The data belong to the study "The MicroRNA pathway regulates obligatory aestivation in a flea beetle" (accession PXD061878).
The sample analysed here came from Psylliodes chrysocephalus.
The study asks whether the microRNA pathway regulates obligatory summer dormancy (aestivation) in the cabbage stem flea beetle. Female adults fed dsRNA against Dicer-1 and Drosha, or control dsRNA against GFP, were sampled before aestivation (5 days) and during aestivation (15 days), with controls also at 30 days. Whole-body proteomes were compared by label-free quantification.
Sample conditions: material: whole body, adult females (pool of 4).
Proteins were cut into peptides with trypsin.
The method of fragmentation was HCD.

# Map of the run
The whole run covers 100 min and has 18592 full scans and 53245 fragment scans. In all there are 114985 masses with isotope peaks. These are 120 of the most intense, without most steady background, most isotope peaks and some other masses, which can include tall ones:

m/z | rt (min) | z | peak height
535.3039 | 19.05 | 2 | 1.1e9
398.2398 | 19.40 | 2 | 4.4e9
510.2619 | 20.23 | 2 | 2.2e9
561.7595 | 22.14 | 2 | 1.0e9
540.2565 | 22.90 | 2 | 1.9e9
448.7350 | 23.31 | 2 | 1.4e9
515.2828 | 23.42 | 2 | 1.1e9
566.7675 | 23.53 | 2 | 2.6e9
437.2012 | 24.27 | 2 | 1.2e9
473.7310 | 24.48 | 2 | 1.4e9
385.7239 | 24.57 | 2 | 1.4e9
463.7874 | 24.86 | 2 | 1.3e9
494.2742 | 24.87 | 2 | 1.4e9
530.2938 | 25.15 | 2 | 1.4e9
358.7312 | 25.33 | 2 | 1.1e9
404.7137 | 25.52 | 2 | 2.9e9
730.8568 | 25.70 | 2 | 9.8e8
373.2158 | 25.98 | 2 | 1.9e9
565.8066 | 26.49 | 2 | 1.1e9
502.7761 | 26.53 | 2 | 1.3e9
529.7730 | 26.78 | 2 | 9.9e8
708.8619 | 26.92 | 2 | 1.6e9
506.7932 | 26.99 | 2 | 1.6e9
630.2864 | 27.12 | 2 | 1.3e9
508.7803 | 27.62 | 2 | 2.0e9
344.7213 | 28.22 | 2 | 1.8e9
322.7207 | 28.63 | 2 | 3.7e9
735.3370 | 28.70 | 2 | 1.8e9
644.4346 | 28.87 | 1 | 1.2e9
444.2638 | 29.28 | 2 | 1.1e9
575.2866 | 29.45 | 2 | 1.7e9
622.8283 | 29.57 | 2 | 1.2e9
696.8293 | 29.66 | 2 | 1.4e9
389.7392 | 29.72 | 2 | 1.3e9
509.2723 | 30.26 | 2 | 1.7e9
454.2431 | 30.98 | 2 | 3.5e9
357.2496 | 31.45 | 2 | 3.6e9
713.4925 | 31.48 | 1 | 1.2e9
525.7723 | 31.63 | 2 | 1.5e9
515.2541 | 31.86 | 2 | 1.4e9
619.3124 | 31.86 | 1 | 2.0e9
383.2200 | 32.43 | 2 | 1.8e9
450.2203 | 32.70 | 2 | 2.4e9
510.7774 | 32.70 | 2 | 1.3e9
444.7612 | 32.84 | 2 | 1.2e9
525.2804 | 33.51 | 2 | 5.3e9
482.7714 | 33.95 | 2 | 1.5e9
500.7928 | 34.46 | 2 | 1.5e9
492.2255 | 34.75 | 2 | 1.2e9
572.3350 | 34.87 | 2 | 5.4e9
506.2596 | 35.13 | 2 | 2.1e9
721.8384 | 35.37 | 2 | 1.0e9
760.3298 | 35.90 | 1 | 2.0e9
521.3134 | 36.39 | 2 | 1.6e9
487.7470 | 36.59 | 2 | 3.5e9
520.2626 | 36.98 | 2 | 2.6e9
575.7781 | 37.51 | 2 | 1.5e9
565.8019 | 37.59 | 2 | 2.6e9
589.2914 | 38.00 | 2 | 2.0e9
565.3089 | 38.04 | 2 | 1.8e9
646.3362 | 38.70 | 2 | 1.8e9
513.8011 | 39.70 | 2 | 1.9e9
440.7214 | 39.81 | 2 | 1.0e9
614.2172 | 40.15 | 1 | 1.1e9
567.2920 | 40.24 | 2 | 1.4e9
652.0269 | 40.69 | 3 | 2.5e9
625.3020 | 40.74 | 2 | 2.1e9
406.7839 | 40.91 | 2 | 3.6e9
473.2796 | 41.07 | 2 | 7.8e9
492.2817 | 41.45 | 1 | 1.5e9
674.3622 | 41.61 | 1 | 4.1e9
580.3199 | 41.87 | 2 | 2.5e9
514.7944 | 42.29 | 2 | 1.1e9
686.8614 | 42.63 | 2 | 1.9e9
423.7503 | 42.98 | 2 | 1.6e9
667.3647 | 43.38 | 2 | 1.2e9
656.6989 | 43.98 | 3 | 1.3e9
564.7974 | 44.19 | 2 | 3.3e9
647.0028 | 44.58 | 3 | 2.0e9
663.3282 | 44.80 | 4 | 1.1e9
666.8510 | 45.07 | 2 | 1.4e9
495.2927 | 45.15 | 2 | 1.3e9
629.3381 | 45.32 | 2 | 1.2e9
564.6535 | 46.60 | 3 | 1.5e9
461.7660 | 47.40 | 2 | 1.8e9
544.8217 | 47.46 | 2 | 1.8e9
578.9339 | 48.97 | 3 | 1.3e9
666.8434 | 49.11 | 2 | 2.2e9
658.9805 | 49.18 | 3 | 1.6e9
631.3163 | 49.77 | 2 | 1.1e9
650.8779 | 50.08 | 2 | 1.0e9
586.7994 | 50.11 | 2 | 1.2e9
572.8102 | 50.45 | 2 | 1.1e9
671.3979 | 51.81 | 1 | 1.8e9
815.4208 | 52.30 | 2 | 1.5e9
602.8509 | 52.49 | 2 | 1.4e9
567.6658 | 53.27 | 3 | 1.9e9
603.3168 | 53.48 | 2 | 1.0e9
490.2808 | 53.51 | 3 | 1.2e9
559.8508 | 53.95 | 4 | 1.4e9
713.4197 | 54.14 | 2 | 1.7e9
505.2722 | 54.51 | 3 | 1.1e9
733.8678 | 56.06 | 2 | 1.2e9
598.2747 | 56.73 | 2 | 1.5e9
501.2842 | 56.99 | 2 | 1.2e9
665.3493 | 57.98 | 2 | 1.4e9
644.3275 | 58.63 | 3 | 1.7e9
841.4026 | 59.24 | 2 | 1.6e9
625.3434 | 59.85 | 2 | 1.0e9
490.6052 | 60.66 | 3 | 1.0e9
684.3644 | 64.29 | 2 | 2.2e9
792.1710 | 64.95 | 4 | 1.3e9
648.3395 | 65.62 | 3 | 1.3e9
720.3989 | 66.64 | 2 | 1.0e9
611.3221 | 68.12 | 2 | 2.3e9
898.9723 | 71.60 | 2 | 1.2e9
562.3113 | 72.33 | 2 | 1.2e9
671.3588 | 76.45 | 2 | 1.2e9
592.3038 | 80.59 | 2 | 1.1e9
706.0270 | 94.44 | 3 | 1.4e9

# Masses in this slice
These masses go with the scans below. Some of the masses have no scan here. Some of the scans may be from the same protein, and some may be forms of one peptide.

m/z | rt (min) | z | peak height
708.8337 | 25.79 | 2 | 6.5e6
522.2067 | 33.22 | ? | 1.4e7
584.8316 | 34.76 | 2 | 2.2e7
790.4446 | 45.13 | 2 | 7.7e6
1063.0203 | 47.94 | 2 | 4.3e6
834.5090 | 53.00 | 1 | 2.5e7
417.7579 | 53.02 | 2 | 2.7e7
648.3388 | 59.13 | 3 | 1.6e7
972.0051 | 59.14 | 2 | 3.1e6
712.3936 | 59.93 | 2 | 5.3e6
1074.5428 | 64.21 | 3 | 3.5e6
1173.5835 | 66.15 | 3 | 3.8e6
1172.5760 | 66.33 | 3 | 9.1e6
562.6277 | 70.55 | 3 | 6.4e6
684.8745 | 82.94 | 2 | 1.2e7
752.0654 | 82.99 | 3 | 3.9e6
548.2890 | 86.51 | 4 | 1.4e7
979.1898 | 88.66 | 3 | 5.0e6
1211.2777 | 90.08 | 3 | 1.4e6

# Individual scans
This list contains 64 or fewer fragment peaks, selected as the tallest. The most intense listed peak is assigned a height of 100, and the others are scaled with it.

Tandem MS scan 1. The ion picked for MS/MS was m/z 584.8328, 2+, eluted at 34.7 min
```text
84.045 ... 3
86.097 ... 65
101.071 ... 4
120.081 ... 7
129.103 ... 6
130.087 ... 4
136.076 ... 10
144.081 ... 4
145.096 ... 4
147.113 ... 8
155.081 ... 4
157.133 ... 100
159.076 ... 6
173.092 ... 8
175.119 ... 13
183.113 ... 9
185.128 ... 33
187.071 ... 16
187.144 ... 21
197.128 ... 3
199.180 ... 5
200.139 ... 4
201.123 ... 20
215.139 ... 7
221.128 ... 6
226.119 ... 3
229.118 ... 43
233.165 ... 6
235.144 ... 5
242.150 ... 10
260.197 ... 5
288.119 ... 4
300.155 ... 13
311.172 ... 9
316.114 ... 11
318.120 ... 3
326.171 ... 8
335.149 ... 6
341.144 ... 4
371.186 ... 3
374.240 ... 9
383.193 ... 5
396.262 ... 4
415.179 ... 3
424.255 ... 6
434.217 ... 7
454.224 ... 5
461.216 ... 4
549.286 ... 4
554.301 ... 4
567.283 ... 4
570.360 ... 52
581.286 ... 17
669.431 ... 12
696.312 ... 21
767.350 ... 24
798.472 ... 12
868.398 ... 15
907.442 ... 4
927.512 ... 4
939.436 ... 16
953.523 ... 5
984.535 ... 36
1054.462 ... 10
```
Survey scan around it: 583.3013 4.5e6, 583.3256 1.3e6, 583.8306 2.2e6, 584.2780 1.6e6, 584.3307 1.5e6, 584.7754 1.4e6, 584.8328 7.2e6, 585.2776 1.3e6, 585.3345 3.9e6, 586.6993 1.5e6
Proposed sequence: AIGEEVPVNIK (firm, 99%)
Protein: Peptidase M20 dimerisation domain-containing protein (PSYICH_LOCUS504, A0A9P0CKF8)
Identified fragments: a(2) at 157.133 | imm. L/I at 86.097 | y(5) at 570.360 | internal EV at 229.118 | y(9) at 984.535 | b(2) at 185.128 | internal EV-CO at 201.123 | internal GE at 187.071 | internal IGE at 300.155 | y(6) at 669.431 | y(7) at 798.472 | internal GEE at 316.114 | b(3) at 242.150 | internal PVN at 311.172 | y(3) at 374.240 | internal EVP at 326.171 | y(1) at 147.113 | y(1)-H2O at 129.103 | internal GE-CO at 159.076 | internal PVNI at 424.255 | y(2) at 260.197 | y(1)-NH3 at 130.087 | y(8) at 927.512 | internal GEEV at 415.179 | internal VP at 197.128 | imm. E-H2O at 84.045

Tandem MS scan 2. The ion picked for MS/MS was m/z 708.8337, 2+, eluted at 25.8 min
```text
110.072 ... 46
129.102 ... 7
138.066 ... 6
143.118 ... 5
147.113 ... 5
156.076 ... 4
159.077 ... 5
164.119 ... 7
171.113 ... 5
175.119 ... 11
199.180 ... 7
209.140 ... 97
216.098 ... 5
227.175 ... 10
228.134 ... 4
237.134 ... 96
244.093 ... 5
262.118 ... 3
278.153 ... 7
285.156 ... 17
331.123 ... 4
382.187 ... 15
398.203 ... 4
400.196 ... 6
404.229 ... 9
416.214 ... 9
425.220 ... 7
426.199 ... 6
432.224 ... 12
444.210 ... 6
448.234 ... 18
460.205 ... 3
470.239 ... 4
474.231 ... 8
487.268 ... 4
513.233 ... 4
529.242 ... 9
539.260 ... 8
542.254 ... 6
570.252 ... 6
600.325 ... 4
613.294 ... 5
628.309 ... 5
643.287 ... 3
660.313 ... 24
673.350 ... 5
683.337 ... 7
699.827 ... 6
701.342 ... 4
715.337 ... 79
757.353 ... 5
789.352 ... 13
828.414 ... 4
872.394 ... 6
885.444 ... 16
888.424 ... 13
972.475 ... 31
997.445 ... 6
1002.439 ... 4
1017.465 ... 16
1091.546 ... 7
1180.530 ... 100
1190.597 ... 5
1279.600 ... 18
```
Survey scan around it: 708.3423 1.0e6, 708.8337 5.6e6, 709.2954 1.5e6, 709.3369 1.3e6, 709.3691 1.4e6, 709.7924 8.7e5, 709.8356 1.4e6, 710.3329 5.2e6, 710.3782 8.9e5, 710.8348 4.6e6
Proposed sequence: HVYEVEPDLC[Carbamidomethyl]R (firm, 99%)
Protein: Peptidase M20 dimerisation domain-containing protein (PSYICH_LOCUS504, A0A9P0CKF8)
Identified fragments: y(9) at 1180.530 | a(2) at 209.140 | b(2) at 237.134 | imm. H at 110.072 | y(5) at 660.313 | y(10) at 1279.600 | y(3) at 448.234 | y(8) at 1017.465 | b(3)-H2O at 382.187 | y(7) at 888.424 | y(6) at 789.352 | y(1) at 175.119 | b(4) at 529.242 | b(3) at 400.196 | parent-H2O++ at 699.827 | b(6) at 757.353 | b(5) at 628.309 | y(5)-NH3 at 643.287

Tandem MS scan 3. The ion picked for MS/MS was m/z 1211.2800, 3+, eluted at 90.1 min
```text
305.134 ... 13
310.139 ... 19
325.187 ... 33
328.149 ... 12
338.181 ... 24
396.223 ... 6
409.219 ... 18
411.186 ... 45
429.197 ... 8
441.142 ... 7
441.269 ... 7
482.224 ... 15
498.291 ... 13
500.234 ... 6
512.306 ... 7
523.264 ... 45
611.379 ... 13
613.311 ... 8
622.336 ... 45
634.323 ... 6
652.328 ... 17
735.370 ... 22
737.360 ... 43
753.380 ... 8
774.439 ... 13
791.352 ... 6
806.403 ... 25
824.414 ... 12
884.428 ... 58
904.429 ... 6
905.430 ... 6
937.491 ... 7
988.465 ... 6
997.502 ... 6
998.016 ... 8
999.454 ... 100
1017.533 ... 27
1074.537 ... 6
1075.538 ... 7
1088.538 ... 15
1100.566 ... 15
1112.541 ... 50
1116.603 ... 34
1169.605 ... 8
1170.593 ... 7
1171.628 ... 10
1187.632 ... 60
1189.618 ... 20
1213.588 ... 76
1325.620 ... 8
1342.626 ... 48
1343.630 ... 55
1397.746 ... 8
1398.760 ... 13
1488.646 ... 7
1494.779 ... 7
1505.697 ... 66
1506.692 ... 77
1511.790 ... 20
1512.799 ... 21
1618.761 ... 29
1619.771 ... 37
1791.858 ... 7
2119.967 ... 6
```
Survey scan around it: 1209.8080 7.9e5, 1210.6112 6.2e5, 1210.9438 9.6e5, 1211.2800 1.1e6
Proposed sequence: ILVDGLYNEVAPLNPTETALYETIDFDVNAYR isolated at M+3 (good, 95%); ILVDGLYNEVAPLN[Deamidated]PTETALYETIDFDVNAYR isolated at M+2 (speculative, 5%)
Either deamidation, or the instrument picked a heavier isotope.
Protein: Peptidase M20 dimerisation domain-containing protein (PSYICH_LOCUS504, A0A9P0CKF8)
Identified fragments (top candidate): y(8) at 999.454 | y(12) M+1 at 1506.692 | y(10) at 1213.588 | y(12) at 1505.697 | b(11) at 1187.632 | y(7) at 884.428 | y(11) M+1 at 1343.630 | y(9) at 1112.541 | y(11) at 1342.626 | y(5) at 622.336 | y(4) at 523.264 | y(6) at 737.360 | y(13) M+1 at 1619.771 | b(10) at 1116.603 | internal PLN at 325.187 | y(13) at 1618.761 | b(9) at 1017.533 | y(2) at 338.181 | b(14) M+1 at 1512.799 | b(14) at 1511.790 | internal PTE-H2O at 310.139 | y(3) at 409.219 | internal PLNPTE at 652.328 | b(5) at 498.291 | b(7) at 774.439 | b(6) at 611.379 | b(13) M+1 at 1398.760 | internal PTE at 328.149 | y(11)-NH3 at 1325.620 | internal PTET at 429.197 | b(13) at 1397.746 | b(11)-H2O at 1169.605 | b(11)-NH3 at 1170.593 | b(4) at 441.269 | b(14)-NH3 at 1494.779 | y(12)-NH3 at 1488.646 | y(8)++ at 500.234 | internal APLN at 396.223

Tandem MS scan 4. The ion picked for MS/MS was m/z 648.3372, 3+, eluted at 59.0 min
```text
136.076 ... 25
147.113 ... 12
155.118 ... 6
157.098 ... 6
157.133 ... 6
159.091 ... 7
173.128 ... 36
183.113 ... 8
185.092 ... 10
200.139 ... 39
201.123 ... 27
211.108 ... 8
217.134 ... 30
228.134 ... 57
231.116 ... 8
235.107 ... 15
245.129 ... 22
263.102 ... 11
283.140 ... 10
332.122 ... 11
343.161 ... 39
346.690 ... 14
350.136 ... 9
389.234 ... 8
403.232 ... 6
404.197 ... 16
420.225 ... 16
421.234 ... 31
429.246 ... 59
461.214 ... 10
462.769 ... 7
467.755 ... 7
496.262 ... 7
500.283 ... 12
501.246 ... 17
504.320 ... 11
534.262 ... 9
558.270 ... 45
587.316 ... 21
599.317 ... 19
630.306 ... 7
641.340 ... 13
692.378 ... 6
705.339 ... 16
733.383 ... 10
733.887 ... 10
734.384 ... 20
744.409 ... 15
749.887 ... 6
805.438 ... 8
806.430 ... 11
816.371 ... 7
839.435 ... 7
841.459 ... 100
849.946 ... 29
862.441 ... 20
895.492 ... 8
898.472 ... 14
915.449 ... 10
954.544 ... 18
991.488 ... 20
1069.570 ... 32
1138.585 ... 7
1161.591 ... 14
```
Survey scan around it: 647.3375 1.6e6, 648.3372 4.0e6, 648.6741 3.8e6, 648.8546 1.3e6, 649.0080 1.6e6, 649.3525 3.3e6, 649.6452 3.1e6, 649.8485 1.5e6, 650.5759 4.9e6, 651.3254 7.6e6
Proposed sequence: FPSLSLHGIEGAFSAPGQK (firm, 99%)
Protein: Peptidase M20 dimerisation domain-containing protein (PSYICH_LOCUS504, A0A9P0CKF8)
Identified fragments: y(4) at 429.246 | a(2) at 217.134 | y(17)++ at 849.946 | b(2) at 245.129 | y(6) at 587.316 | y(10) at 991.488 | y(9) at 862.441 | y(7) at 734.384 | y(18)+++ at 599.317 | b(8)++ at 420.225 | y(18)++ at 898.472 | y(12) at 1161.591 | y(1) at 147.113 | y(5) at 500.283 | y(16)++ at 806.430 | internal PGQ at 283.140 | b(8) at 839.435 | b(11) at 1138.585 | y(15)++ at 749.887

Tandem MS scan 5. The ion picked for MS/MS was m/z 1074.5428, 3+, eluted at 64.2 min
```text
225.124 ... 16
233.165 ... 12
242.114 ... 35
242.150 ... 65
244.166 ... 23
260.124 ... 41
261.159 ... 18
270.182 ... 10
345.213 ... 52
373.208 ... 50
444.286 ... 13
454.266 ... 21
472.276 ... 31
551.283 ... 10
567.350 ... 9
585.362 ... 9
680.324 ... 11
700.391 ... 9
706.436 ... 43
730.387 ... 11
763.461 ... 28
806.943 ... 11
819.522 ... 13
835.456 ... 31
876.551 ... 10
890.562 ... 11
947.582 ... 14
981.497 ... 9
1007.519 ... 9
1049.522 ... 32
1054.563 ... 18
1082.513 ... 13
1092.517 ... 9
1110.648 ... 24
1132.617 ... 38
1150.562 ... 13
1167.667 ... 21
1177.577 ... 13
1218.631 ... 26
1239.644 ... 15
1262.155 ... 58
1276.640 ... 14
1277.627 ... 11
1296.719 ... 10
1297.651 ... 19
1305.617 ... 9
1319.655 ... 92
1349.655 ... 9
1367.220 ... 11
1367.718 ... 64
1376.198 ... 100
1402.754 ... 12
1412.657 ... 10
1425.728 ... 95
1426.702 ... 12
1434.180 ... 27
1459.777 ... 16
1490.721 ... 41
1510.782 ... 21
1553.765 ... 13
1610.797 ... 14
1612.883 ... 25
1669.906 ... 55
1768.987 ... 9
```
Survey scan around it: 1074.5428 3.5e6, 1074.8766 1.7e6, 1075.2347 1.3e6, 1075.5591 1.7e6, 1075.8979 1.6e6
Proposed sequence: LQLGSLDQQQQVDKDLDFTQQIESGYPK (good, 90%)
Protein: Uncharacterized protein (PSYICH_LOCUS3281, A0A9P0CEZ3)
Identified fragments: b(2) at 242.150 | y(26)++ at 1490.721 | y(9) at 1049.522 | y(25)++ at 1434.180 | y(2) at 244.166 | y(11) at 1297.651 | b(2)-NH3 at 225.124 | b(11) at 1239.644 | y(10) at 1150.562 | y(6) at 680.324 | y(12) at 1412.657 | y(5) at 551.283 | y(22)++ at 1305.617

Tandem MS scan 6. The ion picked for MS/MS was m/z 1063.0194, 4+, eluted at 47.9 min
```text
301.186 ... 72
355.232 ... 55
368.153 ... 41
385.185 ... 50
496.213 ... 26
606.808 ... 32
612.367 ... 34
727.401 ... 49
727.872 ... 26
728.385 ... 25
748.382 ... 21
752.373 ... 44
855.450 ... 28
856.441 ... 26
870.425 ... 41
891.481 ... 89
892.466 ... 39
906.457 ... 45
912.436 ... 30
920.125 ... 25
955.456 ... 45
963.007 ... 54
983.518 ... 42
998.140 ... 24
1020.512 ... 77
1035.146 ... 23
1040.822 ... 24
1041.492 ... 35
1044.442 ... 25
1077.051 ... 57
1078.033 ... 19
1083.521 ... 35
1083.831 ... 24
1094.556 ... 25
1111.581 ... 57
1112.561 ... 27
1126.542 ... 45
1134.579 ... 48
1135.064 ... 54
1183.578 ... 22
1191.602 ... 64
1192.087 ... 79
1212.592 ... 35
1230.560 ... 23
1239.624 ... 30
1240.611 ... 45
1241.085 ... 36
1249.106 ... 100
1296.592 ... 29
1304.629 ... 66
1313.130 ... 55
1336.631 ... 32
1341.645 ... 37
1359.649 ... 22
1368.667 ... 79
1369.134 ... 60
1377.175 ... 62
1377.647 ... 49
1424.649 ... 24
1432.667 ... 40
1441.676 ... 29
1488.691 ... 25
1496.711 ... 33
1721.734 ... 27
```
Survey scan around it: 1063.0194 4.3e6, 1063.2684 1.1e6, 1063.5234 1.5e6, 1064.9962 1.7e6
Proposed sequence: LQLGSLDQQQQQQQQDNDLDLTQQIETGYPNHNKPGK isolated at M+1 (fair, 75%); LQLGSLDQQQ[Deamidated]QQQQQDNDLDLTQQIETGYPNHNKPGK (speculative, 10%); LQLGSLDQQQQQQQ[Deamidated]QDNDLDLTQQIETGYPNHNKPGK (speculative, 5%)
Either deamidation, or the instrument picked a heavier isotope.
Protein: Uncharacterized protein (PSYICH_LOCUS3281, A0A9P0CEZ3)
Identified fragments (top candidate): y(22)++ at 1249.106 | y(8) at 891.481 | y(24)-NH3++ at 1368.667 | y(18)++ at 1020.512 | y(3) at 301.186 | y(23)-NH3++ at 1304.629 | y(21)++ at 1191.602 | y(24)++ at 1377.175 | y(19)++ at 1077.051 | b(10) at 1111.581 | b(3) at 355.232 | y(23)++ at 1313.130 | y(17)++ at 963.007 | internal QQQ at 385.185 | b(7) at 727.401 | y(20)++ at 1134.579 | y(16)++ at 906.457 | y(22)-NH3++ at 1240.611 | b(9) at 983.518 | y(25)-NH3++ at 1432.667 | y(12) at 1341.645 | y(11) at 1212.592 | b(6) at 612.367 | y(26)-NH3++ at 1496.711 | y(11)++ at 606.808 | b(11) at 1239.624 | b(8) at 855.450 | y(13)++ at 727.872 | b(10)-NH3 at 1094.556

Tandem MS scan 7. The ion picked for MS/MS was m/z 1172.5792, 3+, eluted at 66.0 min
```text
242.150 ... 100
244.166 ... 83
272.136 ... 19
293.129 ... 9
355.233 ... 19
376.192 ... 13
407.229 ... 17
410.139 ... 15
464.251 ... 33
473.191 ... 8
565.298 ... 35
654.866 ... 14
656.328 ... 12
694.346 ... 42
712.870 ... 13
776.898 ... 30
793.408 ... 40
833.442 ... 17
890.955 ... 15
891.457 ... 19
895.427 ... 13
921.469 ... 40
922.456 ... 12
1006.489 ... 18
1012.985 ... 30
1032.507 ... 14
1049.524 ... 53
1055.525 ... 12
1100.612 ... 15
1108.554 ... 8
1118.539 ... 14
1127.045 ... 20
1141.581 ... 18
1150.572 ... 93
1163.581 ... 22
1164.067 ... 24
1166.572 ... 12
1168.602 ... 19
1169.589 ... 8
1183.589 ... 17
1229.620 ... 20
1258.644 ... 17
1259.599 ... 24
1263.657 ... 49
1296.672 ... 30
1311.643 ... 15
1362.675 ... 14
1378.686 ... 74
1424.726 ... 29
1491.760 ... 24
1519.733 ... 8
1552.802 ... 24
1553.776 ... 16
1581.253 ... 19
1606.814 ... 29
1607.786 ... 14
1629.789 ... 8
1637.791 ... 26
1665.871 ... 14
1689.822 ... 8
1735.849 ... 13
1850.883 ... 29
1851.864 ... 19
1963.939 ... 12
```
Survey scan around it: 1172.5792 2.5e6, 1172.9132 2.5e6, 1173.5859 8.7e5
Proposed sequence: LQLGSLYQHQQQQLDEDLDLTQQVETGYPK (firm, 99%)
Protein: Uncharacterized protein (PSYICH_LOCUS3281, A0A9P0CEZ3)
Identified fragments: b(2) at 242.150 | y(10) at 1150.572 | y(2) at 244.166 | y(12) at 1378.686 | y(9) at 1049.524 | y(11) at 1263.657 | y(6) at 694.346 | y(8) at 921.469 | y(7) at 793.408 | y(5) at 565.298 | y(4) at 464.251 | b(13)++ at 776.898 | b(11) at 1296.672 | b(17)++ at 1012.985 | b(12) at 1424.726 | y(14) at 1606.814 | y(16) at 1850.883 | y(28)++ at 1637.791 | b(13) at 1552.802 | y(13) at 1491.760 | b(19)++ at 1127.045 | b(3) at 355.233 | b(10) at 1168.602 | b(15)++ M+1 at 891.457 | y(27)++ at 1581.253 | y(3) at 407.229 | b(14)++ at 833.442 | b(20)++ at 1183.589 | b(15)++ at 890.955 | b(14) at 1665.871 | b(19)-NH3++ at 1118.539 | y(9)-NH3 at 1032.507 | b(12)++ at 712.870 | y(15) at 1735.849 | parent-H2O+++ at 1166.572 | y(17) at 1963.939 | internal LDED at 473.191

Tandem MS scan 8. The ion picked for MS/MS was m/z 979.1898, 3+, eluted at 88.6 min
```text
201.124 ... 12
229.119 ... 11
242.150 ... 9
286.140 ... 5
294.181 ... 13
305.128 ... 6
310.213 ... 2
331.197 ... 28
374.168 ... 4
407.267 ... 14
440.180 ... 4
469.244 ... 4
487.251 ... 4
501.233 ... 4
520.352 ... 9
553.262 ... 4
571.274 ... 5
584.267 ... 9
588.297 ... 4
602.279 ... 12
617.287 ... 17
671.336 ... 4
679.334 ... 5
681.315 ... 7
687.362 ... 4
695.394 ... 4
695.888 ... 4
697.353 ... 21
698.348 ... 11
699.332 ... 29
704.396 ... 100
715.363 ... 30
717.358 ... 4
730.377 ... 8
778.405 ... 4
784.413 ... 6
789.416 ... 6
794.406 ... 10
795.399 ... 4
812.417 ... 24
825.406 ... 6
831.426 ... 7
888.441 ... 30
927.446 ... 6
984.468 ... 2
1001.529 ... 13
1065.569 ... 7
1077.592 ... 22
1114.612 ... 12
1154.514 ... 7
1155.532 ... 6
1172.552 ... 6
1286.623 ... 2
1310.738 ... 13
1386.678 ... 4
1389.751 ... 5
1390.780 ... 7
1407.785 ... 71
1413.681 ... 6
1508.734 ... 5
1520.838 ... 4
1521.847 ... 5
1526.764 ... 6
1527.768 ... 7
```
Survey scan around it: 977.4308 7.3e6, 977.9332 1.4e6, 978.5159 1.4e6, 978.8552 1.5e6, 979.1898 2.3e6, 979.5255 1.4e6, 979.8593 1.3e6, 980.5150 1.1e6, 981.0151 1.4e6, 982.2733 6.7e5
Proposed sequence: DIGSQTLPDGSTIQLPPVLLGTLGNDPSK isolated at M+2 (firm, 99%)
Protein: Peptidase M20 dimerisation domain-containing protein (PSYICH_LOCUS504, A0A9P0CKF8)
Identified fragments: y(14)++ at 704.396 | y(14) at 1407.785 | y(9) at 888.441 | b(7) at 715.363 | y(3) at 331.197 | b(8) at 812.417 | b(7)-H2O at 697.353 | y(6) at 617.287 | internal LPPV at 407.267 | internal PPV at 294.181 | y(10) at 1001.529 | y(13) at 1310.738 | b(6) at 602.279 | a(2) at 201.124 | y(11) at 1114.612 | b(7)-NH3 at 698.348 | b(2) at 229.119 | b(8)-H2O at 794.406 | b(6)-H2O at 584.267 | internal IQ at 242.150 | internal PPVLL at 520.352 | y(7) at 730.377 | y(8) at 831.426 | b(12)-H2O at 1154.514 | y(14)-NH3 at 1390.780 | b(15) M+1 at 1527.768 | b(12)-NH3 at 1155.532 | b(14) at 1413.681 | b(15) at 1526.764 | b(12) at 1172.552 | b(9) at 927.446 | internal PDGSTI at 571.274 | b(3) at 286.140 | y(14)-NH3++ at 695.888 | b(5) at 501.233 | internal GSQT at 374.168 | y(14)-H2O++ at 695.394 | b(8)-NH3 at 795.399 | b(10) at 984.468 | internal PVL at 310.213

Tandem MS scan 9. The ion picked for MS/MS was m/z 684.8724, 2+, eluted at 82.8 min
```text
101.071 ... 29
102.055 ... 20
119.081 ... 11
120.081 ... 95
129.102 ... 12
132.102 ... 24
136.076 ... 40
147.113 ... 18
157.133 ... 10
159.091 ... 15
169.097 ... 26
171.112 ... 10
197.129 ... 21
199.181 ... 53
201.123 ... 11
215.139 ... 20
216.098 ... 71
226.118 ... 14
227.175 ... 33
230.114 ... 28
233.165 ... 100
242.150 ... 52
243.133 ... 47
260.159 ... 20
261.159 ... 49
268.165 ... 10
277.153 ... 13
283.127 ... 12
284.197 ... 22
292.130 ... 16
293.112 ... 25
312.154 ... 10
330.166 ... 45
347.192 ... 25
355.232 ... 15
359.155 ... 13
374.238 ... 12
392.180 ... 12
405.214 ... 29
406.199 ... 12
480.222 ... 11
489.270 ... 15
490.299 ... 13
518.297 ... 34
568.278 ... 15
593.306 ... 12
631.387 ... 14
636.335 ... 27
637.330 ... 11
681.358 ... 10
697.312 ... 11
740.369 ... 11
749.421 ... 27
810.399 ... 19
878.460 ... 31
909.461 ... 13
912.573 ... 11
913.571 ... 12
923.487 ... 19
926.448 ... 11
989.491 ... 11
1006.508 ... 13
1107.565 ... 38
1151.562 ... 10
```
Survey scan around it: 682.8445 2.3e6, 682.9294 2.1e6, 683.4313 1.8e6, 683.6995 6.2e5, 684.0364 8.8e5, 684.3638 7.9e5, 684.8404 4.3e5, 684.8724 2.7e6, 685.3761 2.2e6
Proposed sequence: LLGAYLYEVSQL (firm, 99%)
Protein: Peptidase M20 dimerisation domain-containing protein (PSYICH_LOCUS504, A0A9P0CKF8)
Identified fragments: a(2) at 199.181 | y(2)-H2O at 242.150 | y(2)-NH3 at 243.133 | y(3)-NH3 at 330.166 | imm. Y at 136.076 | b(5) at 518.297 | b(2) at 227.175 | imm. Q at 101.071 | internal LGAY at 405.214 | y(3) at 347.192 | y(1) at 132.102 | b(3) at 284.197 | y(2) at 260.159 | imm. E at 102.055 | b(8) at 923.487 | internal GAY at 292.130 | b(4) at 355.232 | b(6) at 631.387 | a(5) at 490.299 | internal LYE at 406.199 | internal YEV at 392.180

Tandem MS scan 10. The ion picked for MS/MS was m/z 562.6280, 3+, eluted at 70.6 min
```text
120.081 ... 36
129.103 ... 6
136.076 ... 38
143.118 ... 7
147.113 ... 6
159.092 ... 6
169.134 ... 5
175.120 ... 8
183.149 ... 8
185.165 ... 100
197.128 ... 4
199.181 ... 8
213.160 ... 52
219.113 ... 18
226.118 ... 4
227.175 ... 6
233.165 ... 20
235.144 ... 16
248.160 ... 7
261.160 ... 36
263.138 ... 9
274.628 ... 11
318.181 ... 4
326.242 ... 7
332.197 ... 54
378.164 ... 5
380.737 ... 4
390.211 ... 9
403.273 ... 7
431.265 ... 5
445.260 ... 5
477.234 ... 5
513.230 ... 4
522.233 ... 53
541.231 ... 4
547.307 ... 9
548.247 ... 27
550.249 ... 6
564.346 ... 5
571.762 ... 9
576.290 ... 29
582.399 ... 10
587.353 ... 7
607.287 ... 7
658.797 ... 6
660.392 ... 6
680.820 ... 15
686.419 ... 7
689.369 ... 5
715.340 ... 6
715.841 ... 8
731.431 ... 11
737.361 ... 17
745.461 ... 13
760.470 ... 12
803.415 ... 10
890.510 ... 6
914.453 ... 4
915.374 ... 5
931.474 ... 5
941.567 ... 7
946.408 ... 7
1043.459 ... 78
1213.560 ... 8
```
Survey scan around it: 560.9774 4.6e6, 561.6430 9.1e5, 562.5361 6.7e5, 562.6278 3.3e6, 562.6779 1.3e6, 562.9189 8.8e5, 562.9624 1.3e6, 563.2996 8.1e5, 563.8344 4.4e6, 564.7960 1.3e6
Proposed sequence: YVVDYIQNIWNTR isolated at M+2 (good, 90%)
Protein: Peptidase M20 dimerisation domain-containing protein (PSYICH_LOCUS504, A0A9P0CKF8)
Identified fragments: imm. Y at 136.076 | y(4) at 576.290 | a(2) at 235.144 | y(6) at 803.415 | y(3) at 390.211 | b(2) at 263.138 | y(1) at 175.120 | imm. W at 159.092 | b(4) at 477.234 | y(5) at 689.369 | y(7) at 931.474 | y(7)-NH3 at 914.453

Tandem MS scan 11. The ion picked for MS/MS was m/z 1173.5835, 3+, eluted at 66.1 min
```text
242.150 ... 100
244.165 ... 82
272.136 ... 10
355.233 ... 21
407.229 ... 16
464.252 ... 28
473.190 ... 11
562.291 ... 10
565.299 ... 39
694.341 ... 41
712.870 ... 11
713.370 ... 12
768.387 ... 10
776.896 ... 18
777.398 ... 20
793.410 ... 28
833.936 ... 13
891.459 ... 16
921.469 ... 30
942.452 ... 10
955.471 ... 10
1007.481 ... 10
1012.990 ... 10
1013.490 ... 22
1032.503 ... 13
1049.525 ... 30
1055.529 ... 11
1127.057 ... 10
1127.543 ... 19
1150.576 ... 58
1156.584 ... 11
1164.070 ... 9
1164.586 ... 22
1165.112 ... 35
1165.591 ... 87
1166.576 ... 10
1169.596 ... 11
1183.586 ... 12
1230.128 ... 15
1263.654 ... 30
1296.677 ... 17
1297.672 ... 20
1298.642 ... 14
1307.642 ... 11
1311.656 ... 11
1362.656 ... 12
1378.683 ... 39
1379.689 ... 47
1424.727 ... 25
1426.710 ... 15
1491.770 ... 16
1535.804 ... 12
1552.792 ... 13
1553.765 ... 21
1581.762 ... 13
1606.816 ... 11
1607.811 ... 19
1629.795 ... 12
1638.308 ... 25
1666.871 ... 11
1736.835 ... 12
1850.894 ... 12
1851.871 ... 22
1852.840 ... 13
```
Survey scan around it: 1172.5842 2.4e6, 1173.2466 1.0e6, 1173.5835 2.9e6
Proposed sequence: LQLGSLYQHQQQQLDEDLDLTQQVETGYPK isolated at M+3 (good, 95%)
Protein: Uncharacterized protein (PSYICH_LOCUS3281, A0A9P0CEZ3)
Identified fragments: b(2) at 242.150 | y(2) at 244.165 | y(10) at 1150.576 | y(12) M+1 at 1379.689 | y(6) at 694.341 | y(5) at 565.299 | y(12) at 1378.683 | y(11) at 1263.654 | y(9) at 1049.525 | y(8) at 921.469 | y(4) at 464.252 | y(7) at 793.410 | b(12) at 1424.727 | b(17)++ M+1 at 1013.490 | b(3) at 355.233 | b(11) M+1 at 1297.672 | b(13)++ M+1 at 777.398 | y(14) M+1 at 1607.811 | b(13)++ at 776.896 | b(11) at 1296.677 | y(13) at 1491.770 | y(3) at 407.229 | b(13) at 1552.792 | y(9)-NH3 at 1032.503 | y(23)-NH3++ at 1362.656 | b(12)++ M+1 at 713.370 | b(20)++ at 1183.586 | b(12)++ at 712.870 | internal LDED at 473.190 | y(14) at 1606.816 | b(16)++ at 955.471 | b(19)++ at 1127.057 | parent-H2O+++ at 1166.576 | b(17)++ at 1012.990 | b(13)-NH3++ at 768.387

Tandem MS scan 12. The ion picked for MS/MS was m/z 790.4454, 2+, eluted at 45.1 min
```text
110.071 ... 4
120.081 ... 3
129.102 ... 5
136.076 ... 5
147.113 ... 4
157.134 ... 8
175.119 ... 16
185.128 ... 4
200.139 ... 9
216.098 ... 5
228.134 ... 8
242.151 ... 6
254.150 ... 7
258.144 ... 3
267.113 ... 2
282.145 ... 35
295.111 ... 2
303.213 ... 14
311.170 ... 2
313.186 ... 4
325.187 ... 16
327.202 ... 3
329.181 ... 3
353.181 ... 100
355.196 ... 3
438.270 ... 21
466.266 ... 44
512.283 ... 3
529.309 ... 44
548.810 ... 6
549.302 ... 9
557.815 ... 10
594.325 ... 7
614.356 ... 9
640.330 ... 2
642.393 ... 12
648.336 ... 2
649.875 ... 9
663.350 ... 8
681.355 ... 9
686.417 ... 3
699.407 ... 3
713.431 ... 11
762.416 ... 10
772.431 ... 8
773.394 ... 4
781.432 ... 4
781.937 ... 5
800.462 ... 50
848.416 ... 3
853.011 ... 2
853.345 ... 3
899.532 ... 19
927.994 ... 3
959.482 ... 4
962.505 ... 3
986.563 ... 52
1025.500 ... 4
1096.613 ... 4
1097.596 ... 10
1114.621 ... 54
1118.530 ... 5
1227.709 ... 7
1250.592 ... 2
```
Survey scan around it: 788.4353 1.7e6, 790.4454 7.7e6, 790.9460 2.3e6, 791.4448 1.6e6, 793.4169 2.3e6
Proposed sequence: [Gln->pyro-Glu]-QAVAIQSVSALPEKR (firm, 99%)
Protein: Peptidase M20 dimerisation domain-containing protein (PSYICH_LOCUS504, A0A9P0CKF8)
Identified fragments: b(4) at 353.181 | y(10) at 1114.621 | y(9) at 986.563 | y(7) at 800.462 | b(5) at 466.266 | y(4) at 529.309 | b(3) at 282.145 | a(5) at 438.270 | y(8) at 899.532 | y(1) at 175.119 | a(4) at 325.187 | y(2) at 303.213 | y(5) at 642.393 | y(6) at 713.431 | y(10)++ at 557.815 | b(8)-H2O at 762.416 | y(10)-NH3 at 1097.596 | y(12)++ at 649.875 | b(7) at 681.355 | y(10)-NH3++ at 549.302 | y(11)++ at 614.356 | b(7)-H2O at 663.350 | internal AI-CO at 157.134 | y(11) at 1227.709 | b(6) at 594.325 | a(3) at 254.150 | internal IQ at 242.151 | y(10)-H2O++ at 548.810 | parent-NH3++ at 781.937 | internal QS at 216.098 | y(10)-H2O at 1096.613 | parent-H2O++ at 781.432 | internal AI at 185.128 | internal AIQ at 313.186 | internal EK at 258.144 | y(13)++ at 699.407 | internal PEK at 355.196 | internal IQS at 329.181 | y(4)-NH3 at 512.283 | internal IQS-H2O at 311.170

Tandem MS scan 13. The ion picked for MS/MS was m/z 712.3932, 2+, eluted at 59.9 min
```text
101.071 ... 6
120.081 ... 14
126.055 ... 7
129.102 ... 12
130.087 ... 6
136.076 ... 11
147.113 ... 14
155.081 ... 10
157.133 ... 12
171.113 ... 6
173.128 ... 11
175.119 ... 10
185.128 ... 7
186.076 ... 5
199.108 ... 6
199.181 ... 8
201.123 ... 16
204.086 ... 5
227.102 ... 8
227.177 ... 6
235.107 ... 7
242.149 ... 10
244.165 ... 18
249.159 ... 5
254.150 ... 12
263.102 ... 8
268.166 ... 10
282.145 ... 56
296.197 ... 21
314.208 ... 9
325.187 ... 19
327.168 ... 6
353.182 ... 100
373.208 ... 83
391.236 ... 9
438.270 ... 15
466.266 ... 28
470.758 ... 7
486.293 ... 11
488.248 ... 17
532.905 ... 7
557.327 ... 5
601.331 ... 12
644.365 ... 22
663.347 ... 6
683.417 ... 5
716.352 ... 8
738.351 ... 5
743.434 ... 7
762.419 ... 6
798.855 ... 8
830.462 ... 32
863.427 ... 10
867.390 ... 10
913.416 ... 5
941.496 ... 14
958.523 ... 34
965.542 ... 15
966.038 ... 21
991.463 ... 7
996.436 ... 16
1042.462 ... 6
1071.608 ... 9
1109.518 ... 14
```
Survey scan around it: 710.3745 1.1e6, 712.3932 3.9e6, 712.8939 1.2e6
Relative to scan 12, this peptide measures about 156.10 Da lighter. Recurring here: that scan's b(3), b(4) and b(5). Moved by the same mass: scan 12's y(2) to 147.113 (y(1) here), y(4) to 373.208 (y(3) here), y(5) to 486.293 (y(4) here), y(6) to 557.327 (y(5) here), y(7) to 644.365 (y(6) here).
Proposed sequence: [Gln->pyro-Glu]-QAVAIQSVSALPEK (firm, 99%)
Protein: Peptidase M20 dimerisation domain-containing protein (PSYICH_LOCUS504, A0A9P0CKF8)
Identified fragments: b(4) at 353.182 | y(3) at 373.208 | b(3) at 282.145 | y(9) at 958.523 | y(8) at 830.462 | b(5) at 466.266 | y(6) at 644.365 | a(4) at 325.187 | a(5) at 438.270 | y(9)-NH3 at 941.496 | y(1) at 147.113 | internal AI-CO at 157.133 | y(1)-H2O at 129.102 | a(3) at 254.150 | y(4) at 486.293 | internal IQ at 242.149 | a(2) at 155.081 | y(10) at 1071.608 | internal PE at 227.102 | y(7) at 743.434 | y(9)-H2O++ at 470.758 | internal AI at 185.128 | imm. Q at 101.071 | internal AV at 171.113 | b(8)-H2O at 762.419 | y(1)-NH3 at 130.087 | internal PE-CO at 199.108 | b(7)-H2O at 663.347 | y(5) at 557.327

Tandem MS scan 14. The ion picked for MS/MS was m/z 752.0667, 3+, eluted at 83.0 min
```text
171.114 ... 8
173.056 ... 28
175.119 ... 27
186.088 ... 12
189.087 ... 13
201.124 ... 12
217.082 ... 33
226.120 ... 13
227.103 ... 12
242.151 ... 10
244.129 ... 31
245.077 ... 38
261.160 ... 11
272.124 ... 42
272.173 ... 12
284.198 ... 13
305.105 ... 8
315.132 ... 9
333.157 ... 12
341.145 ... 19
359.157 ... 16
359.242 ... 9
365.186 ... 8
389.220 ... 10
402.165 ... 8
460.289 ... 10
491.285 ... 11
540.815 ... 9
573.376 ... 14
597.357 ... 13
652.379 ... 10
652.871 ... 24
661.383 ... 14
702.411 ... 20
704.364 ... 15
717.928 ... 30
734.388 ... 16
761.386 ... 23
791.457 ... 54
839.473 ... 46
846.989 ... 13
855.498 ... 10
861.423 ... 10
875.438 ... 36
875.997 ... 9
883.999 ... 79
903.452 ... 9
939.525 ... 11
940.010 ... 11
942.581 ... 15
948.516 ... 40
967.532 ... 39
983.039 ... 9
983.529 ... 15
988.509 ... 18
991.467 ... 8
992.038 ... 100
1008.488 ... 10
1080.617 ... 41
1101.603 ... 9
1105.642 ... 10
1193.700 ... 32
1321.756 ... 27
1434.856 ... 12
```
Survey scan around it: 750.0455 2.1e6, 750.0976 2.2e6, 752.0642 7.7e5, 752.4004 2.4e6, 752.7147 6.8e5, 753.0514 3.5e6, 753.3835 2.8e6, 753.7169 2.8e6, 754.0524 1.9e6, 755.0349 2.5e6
Proposed sequence: DGVSEGQFLQLLQHELTAIR (firm, 99%)
Protein: Protein argonaute-1 (PSYICH_LOCUS13549, A0A9P0GLC9)
Identified fragments: y(17)++ at 992.038 | y(15)++ at 883.999 | y(13)++ at 791.457 | y(7) at 839.473 | b(3) at 272.124 | y(9) at 1080.617 | y(16)++ at 948.516 | y(8) at 967.532 | internal SE at 217.082 | y(10) at 1193.700 | a(3) at 244.129 | y(12)++ at 717.928 | b(2) at 173.056 | y(1) at 175.119 | y(11) at 1321.756 | y(11)-NH3++ at 652.871 | y(6) at 702.411 | b(4)-H2O at 341.145 | b(4) at 359.157 | y(17)-NH3++ at 983.529 | y(11)++ at 661.383 | y(5) at 573.376 | y(14)-NH3++ at 846.989 | internal SE-CO at 189.087 | y(10)++ at 597.357 | internal GQ at 186.088 | y(12) at 1434.856 | internal GQF at 333.157 | y(16)-NH3++ at 940.010 | y(16)-H2O++ at 939.525 | internal FL at 261.160 | y(11)-H2O++ at 652.379 | internal LQ at 242.151 | y(14)++ at 855.498 | internal QFL at 389.220 | y(4) at 460.289 | y(9)++ at 540.815 | y(17)-H2O++ at 983.039 | y(3) at 359.242 | internal EGQ at 315.132 | internal SEGQ at 402.165

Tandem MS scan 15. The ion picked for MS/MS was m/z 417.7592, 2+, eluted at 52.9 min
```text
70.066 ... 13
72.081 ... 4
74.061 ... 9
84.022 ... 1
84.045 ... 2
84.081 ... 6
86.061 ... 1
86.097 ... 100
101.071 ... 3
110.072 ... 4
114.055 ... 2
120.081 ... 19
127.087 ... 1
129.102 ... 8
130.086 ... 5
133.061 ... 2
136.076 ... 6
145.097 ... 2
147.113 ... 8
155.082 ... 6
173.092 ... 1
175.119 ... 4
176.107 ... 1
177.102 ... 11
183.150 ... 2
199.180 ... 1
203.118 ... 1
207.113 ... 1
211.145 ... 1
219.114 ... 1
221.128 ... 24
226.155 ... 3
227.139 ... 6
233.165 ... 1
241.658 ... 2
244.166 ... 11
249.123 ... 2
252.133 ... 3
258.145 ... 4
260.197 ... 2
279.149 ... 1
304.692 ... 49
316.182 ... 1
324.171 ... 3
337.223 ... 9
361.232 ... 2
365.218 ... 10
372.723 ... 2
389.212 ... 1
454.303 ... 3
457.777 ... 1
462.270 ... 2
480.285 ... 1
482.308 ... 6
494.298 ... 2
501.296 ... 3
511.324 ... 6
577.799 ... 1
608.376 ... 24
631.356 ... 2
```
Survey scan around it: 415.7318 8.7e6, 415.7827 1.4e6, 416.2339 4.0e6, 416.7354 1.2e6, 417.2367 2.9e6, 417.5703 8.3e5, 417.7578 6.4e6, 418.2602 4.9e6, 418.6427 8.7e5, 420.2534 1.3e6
Proposed sequence: [Acetyl]-ALPGPLPK (firm, 99%)
Protein: Peptidase M20 dimerisation domain-containing protein (PSYICH_LOCUS504, A0A9P0CKF8)
Identified fragments: imm. L/I at 86.097 | y(6)++ at 304.692 | y(6) at 608.376 | imm. P at 70.066 | y(2) at 244.166 | internal LPGP at 365.218 | y(1)-H2O at 129.102 | y(1) at 147.113 | b(2) at 227.139 | imm. K-NH3 at 84.081 | y(5) at 511.324 | internal PG at 155.082 | y(1)-NH3 at 130.086 | internal PGP at 252.133 | y(4) at 454.303 | y(2)-H2O at 226.155 | internal LP-CO at 183.150 | b(1) at 114.055 | y(7)++ at 361.232 | y(5)-NH3 at 494.298 | internal PGPLP at 462.270 | internal LP at 211.145 | internal PG-CO at 127.087 | a(1) at 86.061

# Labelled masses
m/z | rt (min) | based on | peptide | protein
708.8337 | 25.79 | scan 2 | HVYEVEPDLC[Carbamidomethyl]R | Peptidase M20 dimerisation domain-containing protein (A0A9P0CKF8)
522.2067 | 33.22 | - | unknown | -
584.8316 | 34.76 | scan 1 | AIGEEVPVNIK | Peptidase M20 dimerisation domain-containing protein (A0A9P0CKF8)
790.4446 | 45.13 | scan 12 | [Gln->pyro-Glu]-QAVAIQSVSALPEKR | Peptidase M20 dimerisation domain-containing protein (A0A9P0CKF8)
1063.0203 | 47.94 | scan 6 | LQLGSLDQQQQQQQQDNDLDLTQQIETGYPNHNKPGK isolated at M+1 (uncertain) | Uncharacterized protein (A0A9P0CEZ3)
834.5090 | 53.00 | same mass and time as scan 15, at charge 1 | [Acetyl]-ALPGPLPK | Peptidase M20 dimerisation domain-containing protein (A0A9P0CKF8)
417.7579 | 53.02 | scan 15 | [Acetyl]-ALPGPLPK | Peptidase M20 dimerisation domain-containing protein (A0A9P0CKF8)
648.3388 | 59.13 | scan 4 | FPSLSLHGIEGAFSAPGQK | Peptidase M20 dimerisation domain-containing protein (A0A9P0CKF8)
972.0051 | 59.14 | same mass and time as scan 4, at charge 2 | FPSLSLHGIEGAFSAPGQK | Peptidase M20 dimerisation domain-containing protein (A0A9P0CKF8)
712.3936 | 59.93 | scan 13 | [Gln->pyro-Glu]-QAVAIQSVSALPEK | Peptidase M20 dimerisation domain-containing protein (A0A9P0CKF8)
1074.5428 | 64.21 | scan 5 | LQLGSLDQQQQVDKDLDFTQQIESGYPK | Uncharacterized protein (A0A9P0CEZ3)
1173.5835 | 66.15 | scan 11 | LQLGSLYQHQQQQLDEDLDLTQQVETGYPK isolated at M+3 | Uncharacterized protein (A0A9P0CEZ3)
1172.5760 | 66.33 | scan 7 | LQLGSLYQHQQQQLDEDLDLTQQVETGYPK | Uncharacterized protein (A0A9P0CEZ3)
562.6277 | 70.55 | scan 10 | YVVDYIQNIWNTR isolated at M+2 | Peptidase M20 dimerisation domain-containing protein (A0A9P0CKF8)
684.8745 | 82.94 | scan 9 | LLGAYLYEVSQL | Peptidase M20 dimerisation domain-containing protein (A0A9P0CKF8)
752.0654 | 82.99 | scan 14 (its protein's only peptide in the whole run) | DGVSEGQFLQLLQHELTAIR | Protein argonaute-1 (A0A9P0GLC9) (rests on one peptide)
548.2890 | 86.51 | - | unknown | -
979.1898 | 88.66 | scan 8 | DIGSQTLPDGSTIQLPPVLLGTLGNDPSK isolated at M+2 | Peptidase M20 dimerisation domain-containing protein (A0A9P0CKF8)
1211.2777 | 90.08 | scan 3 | ILVDGLYNEVAPLNPTETALYETIDFDVNAYR isolated at M+3 | Peptidase M20 dimerisation domain-containing protein (A0A9P0CKF8)

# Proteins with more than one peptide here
- Scans 1, 2, 3, 4, 8, 9, 10, 12, 13 and 15: 10 peptides of Peptidase M20 dimerisation domain-containing protein (PSYICH_LOCUS504, A0A9P0CKF8). These scans cover residues 2-9, 27-41, 66-94, 152-162, 260-291, 315-333, 360-372, 407-417 and 466-477 of its 477 residues.
- Scans 5, 6, 7 and 11: 3 peptides of Uncharacterized protein (PSYICH_LOCUS3281, A0A9P0CEZ3). These scans cover residues 630-659, 920-947 and 1128-1164 of its 1857 residues.